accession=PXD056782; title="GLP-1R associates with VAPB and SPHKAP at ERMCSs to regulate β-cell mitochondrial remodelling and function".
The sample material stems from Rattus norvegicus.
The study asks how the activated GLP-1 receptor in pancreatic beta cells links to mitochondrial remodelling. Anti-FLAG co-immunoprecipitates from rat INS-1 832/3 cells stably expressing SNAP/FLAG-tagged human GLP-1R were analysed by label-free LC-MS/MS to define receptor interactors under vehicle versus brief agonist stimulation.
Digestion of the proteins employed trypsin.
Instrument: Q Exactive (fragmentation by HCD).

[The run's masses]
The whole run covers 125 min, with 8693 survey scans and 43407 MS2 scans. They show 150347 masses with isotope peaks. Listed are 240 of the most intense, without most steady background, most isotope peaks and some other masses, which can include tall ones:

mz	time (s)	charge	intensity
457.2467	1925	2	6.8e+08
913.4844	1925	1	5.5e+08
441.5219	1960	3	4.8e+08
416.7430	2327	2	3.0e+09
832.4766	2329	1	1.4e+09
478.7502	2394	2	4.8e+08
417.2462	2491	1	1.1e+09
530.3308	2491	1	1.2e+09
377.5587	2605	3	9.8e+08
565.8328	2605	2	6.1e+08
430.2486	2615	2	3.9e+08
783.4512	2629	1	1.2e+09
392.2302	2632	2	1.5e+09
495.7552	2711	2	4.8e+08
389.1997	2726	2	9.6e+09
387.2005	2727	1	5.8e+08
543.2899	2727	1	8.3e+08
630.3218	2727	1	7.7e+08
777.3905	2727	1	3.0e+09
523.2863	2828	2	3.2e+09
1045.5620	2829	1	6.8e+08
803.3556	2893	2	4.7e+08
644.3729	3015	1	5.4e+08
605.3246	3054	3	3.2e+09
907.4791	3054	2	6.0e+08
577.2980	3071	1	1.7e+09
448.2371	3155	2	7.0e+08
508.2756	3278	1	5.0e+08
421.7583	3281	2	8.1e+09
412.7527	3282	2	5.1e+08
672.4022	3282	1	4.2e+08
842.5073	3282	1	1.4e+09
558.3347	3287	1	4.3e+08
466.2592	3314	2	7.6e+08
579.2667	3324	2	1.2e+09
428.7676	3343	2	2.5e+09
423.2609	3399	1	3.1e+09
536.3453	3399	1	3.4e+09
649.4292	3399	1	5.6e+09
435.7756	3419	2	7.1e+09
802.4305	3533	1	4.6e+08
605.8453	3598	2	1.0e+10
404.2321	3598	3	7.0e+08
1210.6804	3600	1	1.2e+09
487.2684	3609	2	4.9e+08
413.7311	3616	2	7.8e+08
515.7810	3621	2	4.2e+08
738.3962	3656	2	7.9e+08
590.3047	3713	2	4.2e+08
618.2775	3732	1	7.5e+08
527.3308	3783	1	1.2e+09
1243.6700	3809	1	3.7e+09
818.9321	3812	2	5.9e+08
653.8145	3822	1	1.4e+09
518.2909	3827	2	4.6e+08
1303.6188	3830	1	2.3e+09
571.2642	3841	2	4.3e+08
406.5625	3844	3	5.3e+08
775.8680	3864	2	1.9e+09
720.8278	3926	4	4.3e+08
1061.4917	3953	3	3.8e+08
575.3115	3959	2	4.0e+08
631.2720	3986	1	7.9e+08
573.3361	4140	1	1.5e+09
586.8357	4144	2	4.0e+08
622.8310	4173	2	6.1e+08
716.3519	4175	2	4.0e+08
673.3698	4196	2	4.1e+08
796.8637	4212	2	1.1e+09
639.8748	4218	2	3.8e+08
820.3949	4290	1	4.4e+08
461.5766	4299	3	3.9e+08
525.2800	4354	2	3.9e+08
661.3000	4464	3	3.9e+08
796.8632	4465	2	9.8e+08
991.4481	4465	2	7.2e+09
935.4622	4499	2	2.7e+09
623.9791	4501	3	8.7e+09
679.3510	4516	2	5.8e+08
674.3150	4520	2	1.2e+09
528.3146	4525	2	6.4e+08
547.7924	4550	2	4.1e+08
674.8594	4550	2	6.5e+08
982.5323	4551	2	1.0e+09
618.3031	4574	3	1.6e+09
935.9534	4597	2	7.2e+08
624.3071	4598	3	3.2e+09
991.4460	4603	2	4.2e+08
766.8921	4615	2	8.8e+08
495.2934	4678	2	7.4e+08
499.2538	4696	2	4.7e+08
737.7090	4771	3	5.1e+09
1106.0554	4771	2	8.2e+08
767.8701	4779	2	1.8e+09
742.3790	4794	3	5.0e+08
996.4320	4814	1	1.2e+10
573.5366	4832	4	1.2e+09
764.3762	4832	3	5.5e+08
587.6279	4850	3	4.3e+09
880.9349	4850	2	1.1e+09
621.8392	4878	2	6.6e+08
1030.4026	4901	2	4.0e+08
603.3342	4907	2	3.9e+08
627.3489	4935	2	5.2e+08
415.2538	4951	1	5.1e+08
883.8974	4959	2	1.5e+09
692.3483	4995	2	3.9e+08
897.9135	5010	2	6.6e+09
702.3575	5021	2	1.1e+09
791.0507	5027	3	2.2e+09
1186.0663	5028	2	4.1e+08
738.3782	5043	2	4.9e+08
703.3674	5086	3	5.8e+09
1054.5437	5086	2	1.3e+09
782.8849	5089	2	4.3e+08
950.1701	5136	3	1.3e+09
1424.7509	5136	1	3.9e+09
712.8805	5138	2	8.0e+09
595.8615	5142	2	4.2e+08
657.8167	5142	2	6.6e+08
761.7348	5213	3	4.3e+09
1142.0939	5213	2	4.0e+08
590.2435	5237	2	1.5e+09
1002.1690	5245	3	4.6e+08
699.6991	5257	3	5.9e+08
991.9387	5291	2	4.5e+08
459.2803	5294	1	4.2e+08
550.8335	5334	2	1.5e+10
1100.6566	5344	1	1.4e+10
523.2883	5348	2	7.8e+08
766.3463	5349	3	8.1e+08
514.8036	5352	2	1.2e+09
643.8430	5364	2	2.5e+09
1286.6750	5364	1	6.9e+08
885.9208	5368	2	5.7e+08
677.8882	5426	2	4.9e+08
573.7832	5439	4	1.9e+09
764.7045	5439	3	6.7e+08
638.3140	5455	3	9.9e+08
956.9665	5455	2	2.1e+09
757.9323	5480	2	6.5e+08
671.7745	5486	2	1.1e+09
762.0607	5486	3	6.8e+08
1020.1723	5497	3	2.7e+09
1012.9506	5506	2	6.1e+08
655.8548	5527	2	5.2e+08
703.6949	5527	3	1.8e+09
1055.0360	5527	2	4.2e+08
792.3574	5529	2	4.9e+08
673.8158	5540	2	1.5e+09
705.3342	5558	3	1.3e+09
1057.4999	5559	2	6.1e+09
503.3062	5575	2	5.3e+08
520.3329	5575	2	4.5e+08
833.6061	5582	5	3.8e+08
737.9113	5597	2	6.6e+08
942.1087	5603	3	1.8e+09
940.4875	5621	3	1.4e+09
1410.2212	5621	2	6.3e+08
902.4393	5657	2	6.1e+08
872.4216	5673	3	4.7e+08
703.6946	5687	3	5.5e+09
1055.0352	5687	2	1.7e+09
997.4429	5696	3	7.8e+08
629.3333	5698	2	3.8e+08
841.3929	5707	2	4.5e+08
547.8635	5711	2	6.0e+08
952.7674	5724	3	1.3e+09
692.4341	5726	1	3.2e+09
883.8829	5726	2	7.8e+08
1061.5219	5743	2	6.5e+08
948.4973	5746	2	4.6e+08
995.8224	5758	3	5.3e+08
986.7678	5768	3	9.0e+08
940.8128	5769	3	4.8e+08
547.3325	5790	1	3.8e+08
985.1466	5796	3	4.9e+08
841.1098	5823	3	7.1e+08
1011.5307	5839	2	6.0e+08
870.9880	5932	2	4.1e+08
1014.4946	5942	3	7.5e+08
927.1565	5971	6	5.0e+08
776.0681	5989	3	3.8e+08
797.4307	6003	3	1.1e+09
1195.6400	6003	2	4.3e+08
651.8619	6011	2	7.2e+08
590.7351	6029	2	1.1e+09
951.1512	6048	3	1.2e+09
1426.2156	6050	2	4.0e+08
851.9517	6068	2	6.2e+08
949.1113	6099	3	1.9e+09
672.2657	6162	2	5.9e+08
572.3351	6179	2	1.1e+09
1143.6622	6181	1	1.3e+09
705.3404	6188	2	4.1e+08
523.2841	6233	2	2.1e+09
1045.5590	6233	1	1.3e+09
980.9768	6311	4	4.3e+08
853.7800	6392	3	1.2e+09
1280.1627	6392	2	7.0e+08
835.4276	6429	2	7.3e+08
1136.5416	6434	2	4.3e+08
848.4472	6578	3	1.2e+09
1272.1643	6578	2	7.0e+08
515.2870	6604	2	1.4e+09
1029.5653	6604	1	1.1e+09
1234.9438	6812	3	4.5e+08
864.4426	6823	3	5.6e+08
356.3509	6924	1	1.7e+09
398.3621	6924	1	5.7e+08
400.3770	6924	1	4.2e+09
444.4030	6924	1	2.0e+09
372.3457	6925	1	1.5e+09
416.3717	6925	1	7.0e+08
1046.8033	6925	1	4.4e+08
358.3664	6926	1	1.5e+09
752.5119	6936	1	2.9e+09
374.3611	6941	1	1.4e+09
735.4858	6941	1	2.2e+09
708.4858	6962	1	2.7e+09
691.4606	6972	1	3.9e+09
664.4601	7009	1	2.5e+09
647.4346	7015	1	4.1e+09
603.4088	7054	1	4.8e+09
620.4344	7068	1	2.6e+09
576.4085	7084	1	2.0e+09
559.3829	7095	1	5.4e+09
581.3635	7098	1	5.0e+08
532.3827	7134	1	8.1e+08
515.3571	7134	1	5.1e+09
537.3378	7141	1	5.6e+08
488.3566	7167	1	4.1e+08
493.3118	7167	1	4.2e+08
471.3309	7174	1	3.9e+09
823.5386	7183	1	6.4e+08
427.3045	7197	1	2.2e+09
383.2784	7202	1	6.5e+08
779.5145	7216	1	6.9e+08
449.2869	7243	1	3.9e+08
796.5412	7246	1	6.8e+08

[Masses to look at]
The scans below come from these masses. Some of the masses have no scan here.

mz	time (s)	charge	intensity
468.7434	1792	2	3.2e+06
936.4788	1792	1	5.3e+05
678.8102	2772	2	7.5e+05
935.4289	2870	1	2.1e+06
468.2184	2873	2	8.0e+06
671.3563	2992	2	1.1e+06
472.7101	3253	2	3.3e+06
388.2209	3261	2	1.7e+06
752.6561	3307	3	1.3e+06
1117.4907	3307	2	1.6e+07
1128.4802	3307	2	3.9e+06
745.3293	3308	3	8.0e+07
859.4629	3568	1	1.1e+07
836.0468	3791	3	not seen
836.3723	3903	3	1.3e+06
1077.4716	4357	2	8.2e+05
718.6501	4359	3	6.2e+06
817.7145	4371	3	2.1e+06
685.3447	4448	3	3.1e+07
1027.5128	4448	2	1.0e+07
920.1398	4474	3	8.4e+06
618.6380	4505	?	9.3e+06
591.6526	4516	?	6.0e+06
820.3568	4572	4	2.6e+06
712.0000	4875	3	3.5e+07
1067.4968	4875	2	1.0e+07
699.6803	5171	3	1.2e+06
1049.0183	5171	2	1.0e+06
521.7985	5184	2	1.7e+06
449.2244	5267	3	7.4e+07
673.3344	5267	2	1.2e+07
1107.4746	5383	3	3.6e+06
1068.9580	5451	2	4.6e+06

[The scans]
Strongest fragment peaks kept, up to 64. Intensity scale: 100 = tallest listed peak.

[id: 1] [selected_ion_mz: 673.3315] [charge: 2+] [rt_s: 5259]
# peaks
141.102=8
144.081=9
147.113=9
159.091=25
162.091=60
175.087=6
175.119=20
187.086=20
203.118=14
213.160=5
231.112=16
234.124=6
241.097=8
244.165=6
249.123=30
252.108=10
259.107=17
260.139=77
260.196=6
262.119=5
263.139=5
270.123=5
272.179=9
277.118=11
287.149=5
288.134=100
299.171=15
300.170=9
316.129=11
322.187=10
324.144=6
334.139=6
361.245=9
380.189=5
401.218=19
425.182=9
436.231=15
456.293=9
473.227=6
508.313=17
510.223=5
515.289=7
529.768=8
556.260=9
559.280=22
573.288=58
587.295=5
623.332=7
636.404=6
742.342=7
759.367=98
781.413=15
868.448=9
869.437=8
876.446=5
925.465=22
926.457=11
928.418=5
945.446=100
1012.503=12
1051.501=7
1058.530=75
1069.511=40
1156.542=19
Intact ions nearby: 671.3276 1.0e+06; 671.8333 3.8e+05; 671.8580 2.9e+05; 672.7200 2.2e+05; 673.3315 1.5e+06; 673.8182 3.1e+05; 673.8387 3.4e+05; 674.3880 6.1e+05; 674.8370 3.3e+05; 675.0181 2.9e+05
Putative peptide: TWLWWHNFR
Match confidence: 0.99
Annotation:
y6 945.446
b2 288.134
y5 759.367
a2 260.139
y7 1058.530
y4 573.288
immonium W 159.091
y1 175.119
b3 401.218
y3 436.231
int. HN 252.108
y2 322.187
y4-NH3 556.260
int. WL 300.170
y7++ 529.768
y5-NH3 742.342
int. WH 324.144
y6++ 473.227
int. NF-CO 234.124
y6-NH3 928.418
y4++ 287.149
int. WWH 510.223
b2-H2O 270.123
int. NF 262.119
y5++ 380.189
b4 587.295

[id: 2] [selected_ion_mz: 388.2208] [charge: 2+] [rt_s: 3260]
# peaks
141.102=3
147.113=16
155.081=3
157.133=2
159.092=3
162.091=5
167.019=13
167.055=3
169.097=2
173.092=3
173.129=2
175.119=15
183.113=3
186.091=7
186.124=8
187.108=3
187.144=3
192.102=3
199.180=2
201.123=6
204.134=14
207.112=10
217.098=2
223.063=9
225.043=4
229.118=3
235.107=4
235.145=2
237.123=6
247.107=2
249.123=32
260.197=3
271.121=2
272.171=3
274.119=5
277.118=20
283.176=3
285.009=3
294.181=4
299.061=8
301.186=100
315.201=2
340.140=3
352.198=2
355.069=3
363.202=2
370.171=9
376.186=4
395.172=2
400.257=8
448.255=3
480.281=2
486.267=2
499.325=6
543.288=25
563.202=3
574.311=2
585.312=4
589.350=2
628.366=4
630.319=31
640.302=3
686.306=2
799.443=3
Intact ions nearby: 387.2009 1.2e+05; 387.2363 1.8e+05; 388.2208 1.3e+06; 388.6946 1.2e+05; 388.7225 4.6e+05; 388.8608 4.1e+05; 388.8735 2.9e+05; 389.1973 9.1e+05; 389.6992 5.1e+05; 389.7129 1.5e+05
Putative peptide: FEVVPGK
Match confidence: 0.99
Annotation:
y3 301.186
a2 249.123
b2 277.118
y1 147.113
y2 204.134
y2-H2O 186.124
y4 400.257
int. EV-CO 201.123
y5 499.325
b3 376.186
y6 628.366
y2-NH3 187.108
int. PG 155.081
y3-H2O 283.176
int. EV 229.118

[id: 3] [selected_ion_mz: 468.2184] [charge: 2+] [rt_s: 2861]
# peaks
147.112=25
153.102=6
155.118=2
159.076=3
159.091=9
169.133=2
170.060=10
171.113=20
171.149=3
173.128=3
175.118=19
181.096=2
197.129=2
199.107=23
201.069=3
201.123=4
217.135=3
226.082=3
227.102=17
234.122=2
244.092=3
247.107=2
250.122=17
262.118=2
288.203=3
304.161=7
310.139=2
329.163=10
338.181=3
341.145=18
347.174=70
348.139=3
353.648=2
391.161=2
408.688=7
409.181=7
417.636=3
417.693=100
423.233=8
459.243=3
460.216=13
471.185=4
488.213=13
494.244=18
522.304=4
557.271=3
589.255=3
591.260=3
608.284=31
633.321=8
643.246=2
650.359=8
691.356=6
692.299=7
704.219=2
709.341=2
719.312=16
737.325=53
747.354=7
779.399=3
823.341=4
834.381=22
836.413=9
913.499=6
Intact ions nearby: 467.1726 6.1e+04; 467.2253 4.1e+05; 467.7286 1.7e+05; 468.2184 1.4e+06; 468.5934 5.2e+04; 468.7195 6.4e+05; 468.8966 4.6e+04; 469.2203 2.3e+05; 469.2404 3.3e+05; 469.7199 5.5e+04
Putative peptide: TPENFPCK
Match confidence: 0.99
Annotation:
y7++ 417.693
y3 347.174
y6 737.325
y5 608.284
y1 147.112
b2 199.107
y7 834.381
a2 171.113
y4 494.244
int. PEN 341.145
int. PE 227.102
y2 250.122
y6-H2O 719.312
int. PENF 488.213
y3-H2O 329.163
y7-H2O++ 408.688
y7-NH3++ 409.181
b5 589.255
int. EN-H2O 226.082
int. EN 244.092
y5-NH3 591.260
int. PC 201.069
int. FPC 348.139
int. NF 262.118
int. NF-CO 234.122
b2-H2O 181.096
b3-H2O 310.139
int. ENF 391.161

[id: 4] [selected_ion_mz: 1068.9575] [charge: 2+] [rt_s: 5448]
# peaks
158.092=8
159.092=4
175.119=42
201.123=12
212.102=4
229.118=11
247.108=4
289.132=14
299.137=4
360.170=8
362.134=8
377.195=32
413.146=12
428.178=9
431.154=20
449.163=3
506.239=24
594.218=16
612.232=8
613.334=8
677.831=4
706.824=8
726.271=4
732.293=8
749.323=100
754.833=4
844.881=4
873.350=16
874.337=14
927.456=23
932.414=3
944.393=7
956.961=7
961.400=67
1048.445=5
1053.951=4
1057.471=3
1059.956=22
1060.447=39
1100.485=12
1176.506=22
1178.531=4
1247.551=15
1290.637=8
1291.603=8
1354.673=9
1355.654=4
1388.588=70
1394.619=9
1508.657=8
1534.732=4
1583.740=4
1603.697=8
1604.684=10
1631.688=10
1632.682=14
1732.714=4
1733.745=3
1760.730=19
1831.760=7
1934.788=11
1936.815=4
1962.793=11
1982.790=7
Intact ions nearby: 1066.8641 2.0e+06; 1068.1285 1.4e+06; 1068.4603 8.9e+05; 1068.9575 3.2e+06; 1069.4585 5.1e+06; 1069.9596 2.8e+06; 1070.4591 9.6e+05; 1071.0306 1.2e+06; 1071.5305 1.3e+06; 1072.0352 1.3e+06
Putative peptide: [Gln->pyro-Glu]-QYSSYNFFRPDNEEAMR
Match confidence: 0.99
Annotation:
y6 749.323
b11 1388.588
y8 961.400
y1 175.119
precursor-NH3++ 1060.447
y3 377.195
y4 506.239
b9 1176.506
precursor-H2O++ 1059.956
b4-H2O 431.154
b14 1760.730
b7 873.350
b5-H2O 594.218
y10-NH3 1247.551
b13 isotope 1632.682
y2-NH3 289.132
y9-NH3 1100.485
b16 1962.793
a16 1934.788
b13 1631.688
y11-NH3 1394.619
y6-NH3 732.293
y1-NH3 158.092
y3-NH3 360.170
y12-NH3 1508.657
b3 362.134
b5 612.232
b15 1831.760
a2 247.108
y12-NH3++ 754.833
a14 1732.714
y13++ 844.881
b6 726.271
b4 449.163

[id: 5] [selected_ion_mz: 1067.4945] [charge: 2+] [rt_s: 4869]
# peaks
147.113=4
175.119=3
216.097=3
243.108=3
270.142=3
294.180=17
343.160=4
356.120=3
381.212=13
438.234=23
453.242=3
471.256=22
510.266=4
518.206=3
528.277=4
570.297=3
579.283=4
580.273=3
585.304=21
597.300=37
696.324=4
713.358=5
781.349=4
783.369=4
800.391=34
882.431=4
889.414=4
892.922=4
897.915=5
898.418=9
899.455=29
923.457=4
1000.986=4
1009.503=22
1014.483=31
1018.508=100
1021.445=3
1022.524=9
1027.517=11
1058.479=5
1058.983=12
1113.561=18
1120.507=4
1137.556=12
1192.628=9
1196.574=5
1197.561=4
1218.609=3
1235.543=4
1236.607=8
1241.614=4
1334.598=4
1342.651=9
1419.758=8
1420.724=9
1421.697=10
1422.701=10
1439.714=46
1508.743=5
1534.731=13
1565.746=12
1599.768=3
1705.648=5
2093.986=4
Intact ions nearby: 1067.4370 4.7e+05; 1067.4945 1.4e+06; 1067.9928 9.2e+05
Putative peptide: KLGGDGS[Phospho]PTQVDVSQFGSFK
Match confidence: 0.99
Annotation:
precursor-H3PO4++ 1018.508
y13 1439.714
b7-H3PO4 597.300
y7 800.391
y9 1014.483
y8 899.455
y4 438.234
b5 471.256
y5 585.304
y10 1113.561
y2 294.180
y3 381.212
y15-H3PO4 1565.746
precursor-NH3++ 1058.983
b12-H3PO4 1137.556
y13-NH3 1422.701
y13-H2O 1421.697
b11-H3PO4 1022.524
y12 1342.651
y18-H3PO4++ isotope 898.418
b13-H3PO4 1236.607
y6 713.358
y14-H3PO4 1508.743
precursor-H2O++ 1058.479
y18-H3PO4++ 897.915
y1 147.113
b13 1334.598
y6-NH3 696.324
y11 1241.614
b12 1235.543
b11 1120.507
b10-H3PO4 923.457
int. QVD 343.160
b6-H2O 510.266
b6 528.277
y8-NH3 882.431
y7-NH3 783.369
b5-H2O 453.242
b10 1021.445
int. SQ 216.097

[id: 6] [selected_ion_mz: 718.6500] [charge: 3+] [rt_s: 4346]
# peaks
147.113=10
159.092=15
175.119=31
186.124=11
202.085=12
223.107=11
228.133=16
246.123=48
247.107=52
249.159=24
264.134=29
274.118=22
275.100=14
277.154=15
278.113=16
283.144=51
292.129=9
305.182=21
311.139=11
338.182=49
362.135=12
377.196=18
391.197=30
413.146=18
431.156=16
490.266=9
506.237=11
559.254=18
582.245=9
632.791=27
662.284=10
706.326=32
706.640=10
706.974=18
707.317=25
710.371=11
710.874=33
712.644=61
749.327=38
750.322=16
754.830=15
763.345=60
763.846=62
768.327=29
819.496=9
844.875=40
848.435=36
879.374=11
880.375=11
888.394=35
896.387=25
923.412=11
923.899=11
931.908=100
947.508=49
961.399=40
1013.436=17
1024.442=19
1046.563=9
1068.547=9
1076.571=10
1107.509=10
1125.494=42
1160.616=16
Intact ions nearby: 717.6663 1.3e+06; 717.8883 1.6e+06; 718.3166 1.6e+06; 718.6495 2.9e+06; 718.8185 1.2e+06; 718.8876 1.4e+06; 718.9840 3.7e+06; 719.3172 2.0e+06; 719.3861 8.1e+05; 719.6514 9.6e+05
Against scan 4, this peptide measures about 17.03 Da heavier. The peaks in common include that scan's y1, y3, y4, y6, y8 and y13++.
Putative peptide: QYSSYNFFRPDNEEAMR
Match confidence: 0.99
Annotation:
y15++ 931.908
y12++ isotope 763.846
precursor-H2O+++ 712.644
y12++ 763.345
y8 961.399
y13++ 844.875
y6 749.327
y14++ 888.394
y11++ 706.326
y1 175.119
a2 264.134
y10++ 632.791
b2-H2O 274.118
y3 377.196
y9++ 559.254
y16++ 1013.436
int. YN 278.113
y12-NH3++ 754.830
b2-NH3 275.100
b3-NH3 362.135
b14-H2O++ 880.375
y4 506.237
y14-H2O++ 879.374
b2 292.129

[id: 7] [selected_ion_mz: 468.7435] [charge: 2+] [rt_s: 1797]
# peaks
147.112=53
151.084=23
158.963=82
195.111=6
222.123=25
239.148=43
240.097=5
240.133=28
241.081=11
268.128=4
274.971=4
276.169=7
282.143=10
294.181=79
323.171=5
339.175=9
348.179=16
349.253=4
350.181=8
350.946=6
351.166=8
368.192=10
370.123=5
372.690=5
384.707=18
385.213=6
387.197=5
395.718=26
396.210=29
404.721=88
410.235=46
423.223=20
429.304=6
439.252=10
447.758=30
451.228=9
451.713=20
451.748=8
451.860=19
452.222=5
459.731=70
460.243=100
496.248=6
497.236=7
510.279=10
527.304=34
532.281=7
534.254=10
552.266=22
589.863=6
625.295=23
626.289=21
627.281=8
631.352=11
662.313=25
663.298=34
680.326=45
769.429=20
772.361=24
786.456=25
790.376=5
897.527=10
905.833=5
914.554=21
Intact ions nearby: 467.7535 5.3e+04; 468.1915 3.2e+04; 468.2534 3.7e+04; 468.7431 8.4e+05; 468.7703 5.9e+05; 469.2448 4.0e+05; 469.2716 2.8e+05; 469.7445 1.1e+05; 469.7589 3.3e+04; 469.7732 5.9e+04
Putative peptide: QKQEEFK
Match confidence: 0.99
Annotation:
y2 294.181
precursor-H2O++ 459.731
y1 147.112
y5 680.326
b2-H2O 239.148
y5-NH3 663.298
b2-NH3 240.133
y5-H2O 662.313
b6-H2O 772.361
b5-H2O 625.295
y4 552.266
y3 423.223
b3-NH3 368.192
y4-H2O 534.254
y2-H2O 276.169
b4-NH3 497.236
b3 385.213
b4-H2O 496.248
b6 790.376
y4-NH3++ 268.128

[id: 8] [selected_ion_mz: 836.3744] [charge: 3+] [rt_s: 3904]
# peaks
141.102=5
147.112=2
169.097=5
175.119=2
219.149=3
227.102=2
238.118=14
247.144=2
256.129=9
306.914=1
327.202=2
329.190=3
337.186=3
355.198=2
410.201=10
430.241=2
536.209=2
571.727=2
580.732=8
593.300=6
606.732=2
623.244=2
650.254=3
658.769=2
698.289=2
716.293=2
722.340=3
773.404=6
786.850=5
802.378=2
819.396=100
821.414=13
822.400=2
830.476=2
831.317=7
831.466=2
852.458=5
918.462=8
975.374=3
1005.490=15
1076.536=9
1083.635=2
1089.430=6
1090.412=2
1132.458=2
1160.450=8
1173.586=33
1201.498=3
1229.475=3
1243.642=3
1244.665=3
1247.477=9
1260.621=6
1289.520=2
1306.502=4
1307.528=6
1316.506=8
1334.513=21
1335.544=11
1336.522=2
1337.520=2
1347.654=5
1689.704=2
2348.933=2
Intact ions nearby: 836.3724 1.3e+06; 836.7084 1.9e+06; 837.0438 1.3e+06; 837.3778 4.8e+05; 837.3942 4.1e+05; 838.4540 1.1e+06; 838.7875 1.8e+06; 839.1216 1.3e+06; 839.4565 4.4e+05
Putative peptide: ERDWEN[Deamidated]GSNASSPASVPEYTGPR
Match confidence: 0.98
Annotation:
y7 819.396
y11 1173.586
b12 1334.513
y9 1005.490
int. SPA-H2O 238.118
y7++ 410.201
b11 1247.477
int. SPA 256.129
y10 1076.536
y8 918.462
b12-H2O 1316.506
b10++ 580.732
b10 1160.450
b6 831.317
y5 593.300
b9 1089.430
y12 1260.621
int. PA-CO 141.102
y13 1347.654
int. PA 169.097
y6 722.340
b11-H2O 1229.475
b8 975.374
y3 329.190
b5 716.293
y1 175.119
a10 1132.458
y7-NH3 802.378
int. PASV 355.198
int. PE 227.102
b12-H2O++ 658.769
b9-H2O++ 536.209
b10-H2O++ 571.727
b5-H2O 698.289
y4 430.241

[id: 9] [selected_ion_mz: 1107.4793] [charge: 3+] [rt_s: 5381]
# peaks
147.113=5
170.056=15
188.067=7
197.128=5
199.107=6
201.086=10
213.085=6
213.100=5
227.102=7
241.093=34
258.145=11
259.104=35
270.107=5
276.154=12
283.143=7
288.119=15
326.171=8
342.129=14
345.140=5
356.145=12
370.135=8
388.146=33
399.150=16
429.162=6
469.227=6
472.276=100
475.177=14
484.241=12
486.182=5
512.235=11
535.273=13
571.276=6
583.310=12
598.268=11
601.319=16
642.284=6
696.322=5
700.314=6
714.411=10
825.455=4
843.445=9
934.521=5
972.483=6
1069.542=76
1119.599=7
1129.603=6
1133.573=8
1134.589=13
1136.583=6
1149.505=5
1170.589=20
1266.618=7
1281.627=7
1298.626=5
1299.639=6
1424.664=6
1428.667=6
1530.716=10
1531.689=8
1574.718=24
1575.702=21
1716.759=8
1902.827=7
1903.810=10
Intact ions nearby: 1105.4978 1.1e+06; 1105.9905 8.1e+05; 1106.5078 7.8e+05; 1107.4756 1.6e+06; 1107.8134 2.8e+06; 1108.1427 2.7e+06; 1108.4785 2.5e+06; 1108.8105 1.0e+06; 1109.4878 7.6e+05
Putative peptide: [Carbamyl]-GSAESPDEGITTTEGEGECEQTPEELEPVEK
Match confidence: 0.85
Annotation:
y4 472.276
y9 1069.542
b3 259.104
b3-H2O 241.093
b4 388.146
y10 1170.589
y5 601.319
int. PDEG 399.150
int. SAE 288.119
b2-H2O 170.056
b5 475.177
int. PDE 342.129
y9++ 535.273
y5-H2O 583.310
int. PEE 356.145
y2 276.154
int. PEELE 598.268
int. PDEGI 512.235
y2-H2O 258.145
int. AE 201.086
y7 843.445
int. EPV 326.171
b4-H2O 370.135
y15 1716.759
b2 188.067
int. PE 227.102
y17 1902.827
y11-NH3 1281.627
int. ESPD 429.162
y8 972.483
int. PD 213.085
int. PEEL 469.227
int. TP 199.107
int. PV 197.128
y1 147.113
int. SAE-H2O 270.107

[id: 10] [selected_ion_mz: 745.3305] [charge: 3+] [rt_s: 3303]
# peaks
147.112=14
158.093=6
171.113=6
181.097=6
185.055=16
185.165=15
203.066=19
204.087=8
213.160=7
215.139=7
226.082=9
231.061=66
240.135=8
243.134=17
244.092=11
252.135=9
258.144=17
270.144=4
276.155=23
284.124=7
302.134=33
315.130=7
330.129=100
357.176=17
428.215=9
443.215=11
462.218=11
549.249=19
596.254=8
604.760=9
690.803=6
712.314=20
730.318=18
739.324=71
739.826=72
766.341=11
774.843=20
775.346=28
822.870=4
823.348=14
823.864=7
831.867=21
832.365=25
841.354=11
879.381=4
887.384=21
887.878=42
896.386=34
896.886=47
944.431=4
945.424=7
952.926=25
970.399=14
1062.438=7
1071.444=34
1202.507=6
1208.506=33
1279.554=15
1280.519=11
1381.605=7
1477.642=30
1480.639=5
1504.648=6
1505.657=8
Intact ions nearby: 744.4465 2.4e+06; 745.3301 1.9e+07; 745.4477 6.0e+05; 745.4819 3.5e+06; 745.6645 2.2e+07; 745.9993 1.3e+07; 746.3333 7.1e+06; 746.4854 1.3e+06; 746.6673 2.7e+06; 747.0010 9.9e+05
Putative peptide: DDVIENAPTAHTEEYSGEEK
Match confidence: 0.99
Annotation:
b3 330.129
y13++ isotope 739.826
y13++ 739.324
b2 231.061
y16++ isotope 896.886
y16-NH3++ 887.878
y9 1071.444
y16++ 896.386
y10 1208.506
a3 302.134
y13 1477.642
y14++ isotope 775.346
y17++ 952.926
y15++ isotope 832.365
y2 276.155
y16-H2O++ 887.384
y15++ 831.867
y14++ 774.843
y6 712.314
y5 549.249
a2 203.066
y13-H2O++ 730.318
int. IE 243.134
int. IEN 357.176
y2-H2O 258.144
int. VI-CO 185.165
y11 1279.554
y7-H2O 823.348
y8 970.399
y1 147.112
y4 462.218
int. EN 244.092
b4 443.215
y7 841.354
int. IENA 428.215
y10++ 604.760
int. EN-H2O 226.082
int. APT-H2O 252.135
b14-H2O isotope 1505.657
int. IE-CO 215.139
int. ENA 315.130
int. VI 213.160
y12++ 690.803
b14-H2O 1504.648
int. APT 270.144

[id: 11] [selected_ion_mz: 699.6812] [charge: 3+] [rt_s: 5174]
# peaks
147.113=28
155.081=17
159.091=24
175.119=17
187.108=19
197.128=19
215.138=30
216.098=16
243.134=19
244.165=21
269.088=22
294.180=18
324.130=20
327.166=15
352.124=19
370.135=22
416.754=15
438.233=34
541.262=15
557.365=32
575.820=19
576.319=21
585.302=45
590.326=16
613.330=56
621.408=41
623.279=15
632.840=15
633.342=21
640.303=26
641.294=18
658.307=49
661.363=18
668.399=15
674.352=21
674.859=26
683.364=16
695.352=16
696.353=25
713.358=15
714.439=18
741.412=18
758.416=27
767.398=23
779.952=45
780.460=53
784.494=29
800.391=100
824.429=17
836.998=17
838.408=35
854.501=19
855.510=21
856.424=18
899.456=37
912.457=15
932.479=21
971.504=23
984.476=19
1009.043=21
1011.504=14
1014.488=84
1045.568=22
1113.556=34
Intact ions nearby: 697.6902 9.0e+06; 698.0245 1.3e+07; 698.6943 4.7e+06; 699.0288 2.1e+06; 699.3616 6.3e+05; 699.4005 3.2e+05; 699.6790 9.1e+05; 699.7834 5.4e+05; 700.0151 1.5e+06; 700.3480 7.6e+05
Relative to scan 5, the neutral mass is about 36.95 Da lighter. Shared peaks include that scan's y2, y4, y5, y6, y7, y8, y9 and y10. Moved by the same mass: that scan's b10 to 984.476.
Putative peptide: [Carbamyl]-KLGGDGSPTQVDVSQFGSFK
Match confidence: 0.85
Annotation:
y7 800.391
y9 1014.488
b7 658.307
y5 585.302
y8 899.456
b9-H2O 838.408
y10 1113.556
y4 438.233
y1 147.113
b7-H2O 640.303
b10 984.476
b7-NH3 641.294
b9 856.424
y2 294.180
y6-H2O 695.352
y6 713.358
int. PTQVD 541.262
int. PTQ 327.166

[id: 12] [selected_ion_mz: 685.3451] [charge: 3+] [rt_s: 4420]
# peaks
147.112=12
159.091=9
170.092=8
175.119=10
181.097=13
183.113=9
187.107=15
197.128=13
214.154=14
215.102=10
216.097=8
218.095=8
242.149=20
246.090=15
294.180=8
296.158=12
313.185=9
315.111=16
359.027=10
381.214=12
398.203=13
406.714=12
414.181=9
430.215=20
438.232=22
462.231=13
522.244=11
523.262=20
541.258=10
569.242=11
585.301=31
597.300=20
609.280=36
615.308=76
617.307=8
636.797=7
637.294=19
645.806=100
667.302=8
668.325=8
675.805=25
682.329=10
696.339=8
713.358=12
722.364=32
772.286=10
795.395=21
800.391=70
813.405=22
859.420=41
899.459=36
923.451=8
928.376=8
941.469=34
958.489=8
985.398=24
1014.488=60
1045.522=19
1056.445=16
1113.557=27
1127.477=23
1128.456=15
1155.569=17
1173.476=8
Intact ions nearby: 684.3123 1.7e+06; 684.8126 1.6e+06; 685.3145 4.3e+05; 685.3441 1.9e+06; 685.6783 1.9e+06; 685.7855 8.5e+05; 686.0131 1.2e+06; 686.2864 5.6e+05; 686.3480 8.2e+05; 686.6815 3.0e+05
Against scan 11, this peptide measures about 43.01 Da lighter. Recurring here: scan 11's y2, y4, y5, y6, y7, y8, y9 and y10. Moved by the same mass: scan 11's b7 to 615.308, b9 to 813.405, b10 to 941.469.
Putative peptide: KLGGDGSPTQVDVSQFGSFK
Match confidence: 0.99
Annotation:
b7 615.308
y7 800.391
y9 1014.488
y8 899.459
b10 941.469
y5 585.301
y10 1113.557
y4 438.232
b9 813.405
b9-H2O 795.395
b7-H2O 597.300
b12 1155.569
int. VS 187.107
b9-H2O++ 398.203
b10-H2O++ 462.231
y1 147.112
y3 381.214
y6 713.358
int. VD 215.102
int. PTQVD 541.258
y2 294.180
int. SQ 216.097
y6-NH3 696.339
b10-H2O 923.451

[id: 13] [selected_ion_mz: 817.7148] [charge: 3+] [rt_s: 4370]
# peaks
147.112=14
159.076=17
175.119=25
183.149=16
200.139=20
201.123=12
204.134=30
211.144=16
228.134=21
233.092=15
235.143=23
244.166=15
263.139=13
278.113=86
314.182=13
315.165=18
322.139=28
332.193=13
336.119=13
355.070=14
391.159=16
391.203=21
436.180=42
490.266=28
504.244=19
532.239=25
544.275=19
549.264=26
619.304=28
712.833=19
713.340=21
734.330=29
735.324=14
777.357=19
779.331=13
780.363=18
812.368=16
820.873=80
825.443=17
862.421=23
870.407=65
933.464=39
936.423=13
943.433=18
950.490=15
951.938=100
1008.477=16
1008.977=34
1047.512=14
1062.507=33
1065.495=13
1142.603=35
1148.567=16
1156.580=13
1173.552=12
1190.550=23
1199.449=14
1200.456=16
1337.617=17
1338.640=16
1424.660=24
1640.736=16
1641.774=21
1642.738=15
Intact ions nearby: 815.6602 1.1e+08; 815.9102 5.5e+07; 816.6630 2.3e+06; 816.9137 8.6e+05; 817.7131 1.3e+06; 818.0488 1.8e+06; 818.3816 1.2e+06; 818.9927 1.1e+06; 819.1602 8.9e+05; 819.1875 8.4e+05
Putative peptide: SAYNIYVSESFQEAKDESAQGK
Match confidence: 0.99
Annotation:
y17++ 951.938
int. YN 278.113
y15++ 820.873
y16++ 870.407
b4 436.180
y9 933.464
y18++ isotope 1008.977
y10 1062.507
y2 204.134
y7 734.330
y5 490.266
y6 619.304
b3 322.139
b5 549.264
b5-NH3 532.239
y13 1424.660
int. YV-CO 235.143
y8 862.421
y11 1190.550
y13++ isotope 713.340
int. NI 228.134
int. AK 200.139
y13++ 712.833
y14++ 777.357
y17-NH3++ 943.433
y3-NH3 315.165
b2 159.076
y12 1337.617
y15 1640.736
y18++ 1008.477
y15-NH3++ 812.368
y1 147.112
int. YV 263.139
y3-H2O 314.182
y3 332.193
y19++ 1065.495

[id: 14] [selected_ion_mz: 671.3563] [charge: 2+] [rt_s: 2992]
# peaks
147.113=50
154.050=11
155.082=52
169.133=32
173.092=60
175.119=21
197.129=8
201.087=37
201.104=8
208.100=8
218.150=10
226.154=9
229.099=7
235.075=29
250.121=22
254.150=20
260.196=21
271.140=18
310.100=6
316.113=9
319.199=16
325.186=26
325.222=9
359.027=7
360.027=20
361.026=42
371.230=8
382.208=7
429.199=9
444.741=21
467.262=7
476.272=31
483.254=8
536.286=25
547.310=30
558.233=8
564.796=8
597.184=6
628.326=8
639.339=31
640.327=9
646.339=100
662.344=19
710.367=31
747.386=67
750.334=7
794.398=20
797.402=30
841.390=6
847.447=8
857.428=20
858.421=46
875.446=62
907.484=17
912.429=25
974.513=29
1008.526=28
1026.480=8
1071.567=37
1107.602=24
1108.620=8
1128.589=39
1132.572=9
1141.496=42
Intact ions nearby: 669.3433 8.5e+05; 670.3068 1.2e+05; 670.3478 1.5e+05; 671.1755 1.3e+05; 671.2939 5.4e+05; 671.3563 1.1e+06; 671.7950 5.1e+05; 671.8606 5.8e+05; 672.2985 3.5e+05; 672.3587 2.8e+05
Putative peptide: GGVGPVQTPTETAK
Match confidence: 0.99
Annotation:
y6 646.339
y7 747.386
y8 875.446
y1 147.113
y8-NH3 858.421
y11 1128.589
y10 1071.567
y9 974.513
int. PVQ 325.186
y10++ 536.286
y8-H2O 857.428
int. VGP 254.150
precursor-H2O++ 662.344
b4 271.140
y3 319.199
y2 218.150
int. TPTE 429.199
y11++ 564.796
y6-H2O 628.326
int. GPVQ 382.208
b6 467.262
Likely interfering peptide: AEDNDSYASEIK, charge 2, m/z 671.30; its peaks: b2 201.087, y2 260.196, b3 316.113, y4 476.272, y5 547.310, y6 710.367, y7 797.402, y8 912.429, y10 1141.496

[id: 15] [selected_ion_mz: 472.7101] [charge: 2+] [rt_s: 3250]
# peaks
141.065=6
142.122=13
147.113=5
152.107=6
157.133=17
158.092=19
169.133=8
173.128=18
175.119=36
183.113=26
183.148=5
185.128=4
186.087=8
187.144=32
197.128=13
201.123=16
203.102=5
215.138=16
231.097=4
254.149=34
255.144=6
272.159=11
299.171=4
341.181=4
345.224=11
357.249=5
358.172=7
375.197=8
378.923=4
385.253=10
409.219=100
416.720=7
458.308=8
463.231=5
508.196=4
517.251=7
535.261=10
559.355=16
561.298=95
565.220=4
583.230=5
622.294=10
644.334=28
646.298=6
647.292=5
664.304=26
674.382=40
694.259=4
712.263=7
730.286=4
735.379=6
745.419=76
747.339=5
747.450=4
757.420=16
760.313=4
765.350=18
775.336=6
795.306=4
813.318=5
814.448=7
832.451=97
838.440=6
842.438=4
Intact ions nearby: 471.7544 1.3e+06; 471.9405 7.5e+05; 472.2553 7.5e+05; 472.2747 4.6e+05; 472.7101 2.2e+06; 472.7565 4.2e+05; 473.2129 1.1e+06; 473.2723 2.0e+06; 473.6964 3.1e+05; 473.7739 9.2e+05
Putative peptide: no confident match

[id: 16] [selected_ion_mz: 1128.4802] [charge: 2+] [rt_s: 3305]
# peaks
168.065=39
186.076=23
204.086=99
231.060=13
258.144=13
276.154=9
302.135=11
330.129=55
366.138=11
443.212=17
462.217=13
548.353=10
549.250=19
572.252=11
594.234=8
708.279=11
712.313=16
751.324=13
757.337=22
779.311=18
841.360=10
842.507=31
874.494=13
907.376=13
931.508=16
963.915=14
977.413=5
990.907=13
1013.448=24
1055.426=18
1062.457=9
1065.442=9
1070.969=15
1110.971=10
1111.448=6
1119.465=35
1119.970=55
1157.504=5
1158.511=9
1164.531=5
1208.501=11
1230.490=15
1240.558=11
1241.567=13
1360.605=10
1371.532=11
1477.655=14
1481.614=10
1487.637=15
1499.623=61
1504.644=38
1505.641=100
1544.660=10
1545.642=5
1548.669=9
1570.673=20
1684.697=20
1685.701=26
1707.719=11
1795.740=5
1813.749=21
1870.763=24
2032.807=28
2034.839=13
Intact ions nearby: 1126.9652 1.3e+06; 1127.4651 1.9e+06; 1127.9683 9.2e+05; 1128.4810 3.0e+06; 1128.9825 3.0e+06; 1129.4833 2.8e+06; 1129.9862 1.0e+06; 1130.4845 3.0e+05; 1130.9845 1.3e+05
Relative to scan 10, this peptide measures about 21.98 Da heavier. Shared peaks include that scan's b4, y2, y4, y5, y6, y7, y10 and y13. Shifted by that mass, divided by the ion's charge: scan 10's y16++ to 907.376, y17++ to 963.915.
Putative peptide: DDVIENAPTAHTEEYSGEEK plus a sodium ion in place of a proton (+21.982 Da), site not determined
Match confidence: 0.90
Annotation:
b3 330.129
precursor-NH3++ 1119.970
precursor-H2O++ 1119.465
y18++ 1013.448
y16 1813.749
y5 549.250
b19++ 1055.426
b7 779.311
b4 443.212
y6 712.313
y19++ 1070.969
y13 1477.655
y17++ 963.915
y16++ 907.376
b2 231.060
a7 751.324
y2-H2O 258.144
y4 462.217
b18++ 990.907
a3 302.135
b15 1707.719
b6 708.279
y10 1208.501
b14 1544.660
y7 841.360
y19-NH3++ 1062.457
y14 1548.669
y2 276.154
b5 594.234
b9 977.413
y16-H2O 1795.740

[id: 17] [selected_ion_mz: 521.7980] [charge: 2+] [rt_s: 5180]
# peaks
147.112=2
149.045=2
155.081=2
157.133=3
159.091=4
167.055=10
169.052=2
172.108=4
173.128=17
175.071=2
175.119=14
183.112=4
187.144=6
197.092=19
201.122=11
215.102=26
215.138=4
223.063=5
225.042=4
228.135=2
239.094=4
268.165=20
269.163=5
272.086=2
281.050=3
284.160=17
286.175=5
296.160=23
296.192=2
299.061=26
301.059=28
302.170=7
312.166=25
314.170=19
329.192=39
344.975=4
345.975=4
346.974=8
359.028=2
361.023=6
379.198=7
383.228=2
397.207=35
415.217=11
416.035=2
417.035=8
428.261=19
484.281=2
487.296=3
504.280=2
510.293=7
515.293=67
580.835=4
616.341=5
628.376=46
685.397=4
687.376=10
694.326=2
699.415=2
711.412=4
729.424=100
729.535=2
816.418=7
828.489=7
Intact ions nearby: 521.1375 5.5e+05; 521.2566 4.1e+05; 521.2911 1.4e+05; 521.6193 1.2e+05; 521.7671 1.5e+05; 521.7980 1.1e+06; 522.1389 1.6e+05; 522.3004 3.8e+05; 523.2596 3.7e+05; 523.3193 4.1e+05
Putative peptide: [Acetyl]-ATVTLSVPGR
Match confidence: 0.99
Annotation:
y7 729.424
y5 515.293
y6 628.376
y3 329.192
b4-H2O 397.207
b2 215.102
y3-NH3 312.166
b3-H2O 296.160
y4 428.261
b2-H2O 197.092
b3 314.170
int. SVP 284.160
int. TV-CO 173.128
y1 175.119
int. TV 201.122
b4 415.217
int. TVT 302.170
b5-H2O 510.293
y8 828.489
int. TL-CO 187.144
a3 286.175
int. TV-H2O 183.112
y7-H2O 711.412
int. TL 215.138
int. PG 155.081

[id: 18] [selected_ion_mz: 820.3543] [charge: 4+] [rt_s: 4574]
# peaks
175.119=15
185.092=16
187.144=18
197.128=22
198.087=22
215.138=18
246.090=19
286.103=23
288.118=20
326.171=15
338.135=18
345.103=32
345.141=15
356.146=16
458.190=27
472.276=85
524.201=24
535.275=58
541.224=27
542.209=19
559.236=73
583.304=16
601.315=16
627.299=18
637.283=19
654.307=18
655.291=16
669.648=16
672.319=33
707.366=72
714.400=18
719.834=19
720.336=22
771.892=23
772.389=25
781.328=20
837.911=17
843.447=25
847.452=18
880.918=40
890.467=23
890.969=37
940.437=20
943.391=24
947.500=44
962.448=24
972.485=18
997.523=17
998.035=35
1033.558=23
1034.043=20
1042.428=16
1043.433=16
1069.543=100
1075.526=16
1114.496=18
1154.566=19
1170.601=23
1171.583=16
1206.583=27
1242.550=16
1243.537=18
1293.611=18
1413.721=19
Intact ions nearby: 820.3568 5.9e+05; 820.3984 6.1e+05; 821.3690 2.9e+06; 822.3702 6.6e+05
Putative peptide: GSAESPDEGITTTEGEGECEQTPEELEPVEK isolated at M+1
Match confidence: 0.55
Not ruled out: GSAESPDEGITTTEGEGECEQ[Deamidated]TPEELEPVEK (0.35)
A deamidated peptide is hard to tell from a heavier isotope of the unmodified one.
Annotation under the best match:
y9 1069.543
y4 472.276
y9++ 535.275
y7 843.447
b10 943.391
y10 1170.601
b3-H2O 198.087
int. SAE 288.118
y8 972.485
y6 714.400
int. PEE-H2O 338.135
y5 601.315
int. PEE 356.146
y5-H2O 583.304
b4 345.141
int. EPV 326.171

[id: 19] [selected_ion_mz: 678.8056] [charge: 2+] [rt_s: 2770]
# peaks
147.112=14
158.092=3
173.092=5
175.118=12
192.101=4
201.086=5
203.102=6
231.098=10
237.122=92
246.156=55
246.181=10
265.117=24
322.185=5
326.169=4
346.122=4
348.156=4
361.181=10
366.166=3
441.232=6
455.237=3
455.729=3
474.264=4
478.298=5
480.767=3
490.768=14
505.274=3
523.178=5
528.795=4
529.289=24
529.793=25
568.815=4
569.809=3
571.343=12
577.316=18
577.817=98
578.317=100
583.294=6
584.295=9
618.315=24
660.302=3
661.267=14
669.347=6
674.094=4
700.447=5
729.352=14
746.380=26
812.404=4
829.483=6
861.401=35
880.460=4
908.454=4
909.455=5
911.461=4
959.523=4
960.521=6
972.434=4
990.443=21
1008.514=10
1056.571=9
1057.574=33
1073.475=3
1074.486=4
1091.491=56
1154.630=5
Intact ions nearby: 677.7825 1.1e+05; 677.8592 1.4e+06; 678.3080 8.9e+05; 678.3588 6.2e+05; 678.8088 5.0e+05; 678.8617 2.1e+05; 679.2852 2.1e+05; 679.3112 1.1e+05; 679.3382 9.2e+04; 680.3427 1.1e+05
Putative peptide: TYTEDQGSLDAR isolated at M+1
Match confidence: 0.90
Annotation:
a2 237.122
y10 1091.491
y2 246.156
y8 861.401
y7 746.380
y6 618.315
b2 265.117
y9 990.443
y7-NH3 729.352
y1 175.118
y3 361.181
int. TE 231.098
int. TE-CO 203.102
int. TED 346.122
b3-H2O 348.156
y9-H2O 972.434
y4 474.264
y10-H2O isotope 1074.486
y10-H2O 1073.475
b3 366.166
y1-NH3 158.092

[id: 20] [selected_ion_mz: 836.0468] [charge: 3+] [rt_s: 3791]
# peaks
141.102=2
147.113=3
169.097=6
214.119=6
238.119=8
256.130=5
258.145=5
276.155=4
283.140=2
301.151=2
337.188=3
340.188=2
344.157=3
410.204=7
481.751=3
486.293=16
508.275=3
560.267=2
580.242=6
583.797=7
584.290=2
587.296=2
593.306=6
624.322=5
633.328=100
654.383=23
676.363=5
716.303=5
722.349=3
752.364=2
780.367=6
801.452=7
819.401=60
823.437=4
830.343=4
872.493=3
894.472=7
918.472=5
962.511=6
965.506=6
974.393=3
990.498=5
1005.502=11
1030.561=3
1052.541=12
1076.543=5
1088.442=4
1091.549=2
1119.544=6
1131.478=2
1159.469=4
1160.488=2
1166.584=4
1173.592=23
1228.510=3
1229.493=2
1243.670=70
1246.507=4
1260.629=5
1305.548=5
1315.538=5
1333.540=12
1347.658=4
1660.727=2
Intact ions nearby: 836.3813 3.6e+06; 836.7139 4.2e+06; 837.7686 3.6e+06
Against scan 8, this peptide measures about 0.98 Da lighter. Shared peaks include that scan's y7, y7++, y8, y9, y10, y11, y12 and y13. Shifted by that mass, divided by the ion's charge: that scan's b6 to 830.343, b8 to 974.393, b9 to 1088.442, b10 to 1159.469, b10++ to 580.242.
Putative peptide: ERDWENGSNASSPASVPEYTGPR
Match confidence: 0.99
Annotation:
y7 819.401
y11 1173.592
b12 1333.540
y9 1005.502
int. SPA-H2O 238.119
y7++ 410.204
y5 593.306
b10++ 580.242
y10 1076.543
b12-H2O 1315.538
int. ASV 258.145
y12 1260.629
int. SPA 256.130
y8 918.472
a12 1305.548
b5 716.303
b10 1159.469
b9 1088.442
b11 1246.507
y13 1347.658
b6 830.343
b8 974.393
b11-H2O 1228.510
y6 722.349
a10 1131.478
b11-NH3 1229.493
y11++ 587.296

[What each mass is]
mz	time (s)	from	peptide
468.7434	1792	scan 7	QKQEEFK
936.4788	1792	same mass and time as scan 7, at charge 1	QKQEEFK
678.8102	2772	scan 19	TYTEDQGSLDAR isolated at M+1
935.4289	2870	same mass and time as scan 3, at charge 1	TPENFPCK
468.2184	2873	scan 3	TPENFPCK
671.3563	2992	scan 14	GGVGPVQTPTETAK
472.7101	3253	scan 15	no label
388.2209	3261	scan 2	FEVVPGK
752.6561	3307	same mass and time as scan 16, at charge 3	DDVIENAPTAHTEEYSGEEK, carrying a sodium ion in place of a proton (+21.982 Da) at an undetermined site
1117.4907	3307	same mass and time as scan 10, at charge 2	DDVIENAPTAHTEEYSGEEK
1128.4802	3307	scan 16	DDVIENAPTAHTEEYSGEEK + a sodium ion in place of a proton (+21.982 Da) (site open)
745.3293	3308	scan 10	DDVIENAPTAHTEEYSGEEK
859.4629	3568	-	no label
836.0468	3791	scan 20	ERDWENGSNASSPASVPEYTGPR
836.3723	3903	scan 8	ERDWEN[Deamidated]GSNASSPASVPEYTGPR
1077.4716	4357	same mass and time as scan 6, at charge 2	QYSSYNFFRPDNEEAMR
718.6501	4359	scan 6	QYSSYNFFRPDNEEAMR
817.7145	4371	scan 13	SAYNIYVSESFQEAKDESAQGK
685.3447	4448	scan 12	KLGGDGSPTQVDVSQFGSFK
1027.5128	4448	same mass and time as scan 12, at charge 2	KLGGDGSPTQVDVSQFGSFK
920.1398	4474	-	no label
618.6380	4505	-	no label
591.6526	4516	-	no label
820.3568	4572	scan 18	GSAESPDEGITTTEGEGECEQTPEELEPVEK isolated at M+1 (uncertain)
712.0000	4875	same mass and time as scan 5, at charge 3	KLGGDGS[Phospho]PTQVDVSQFGSFK
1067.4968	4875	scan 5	KLGGDGS[Phospho]PTQVDVSQFGSFK
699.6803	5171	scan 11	[Carbamyl]-KLGGDGSPTQVDVSQFGSFK
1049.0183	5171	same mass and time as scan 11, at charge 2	[Carbamyl]-KLGGDGSPTQVDVSQFGSFK
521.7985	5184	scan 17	[Acetyl]-ATVTLSVPGR
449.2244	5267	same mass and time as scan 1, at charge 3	TWLWWHNFR
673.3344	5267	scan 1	TWLWWHNFR
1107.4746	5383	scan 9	[Carbamyl]-GSAESPDEGITTTEGEGECEQTPEELEPVEK
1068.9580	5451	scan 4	[Gln->pyro-Glu]-QYSSYNFFRPDNEEAMR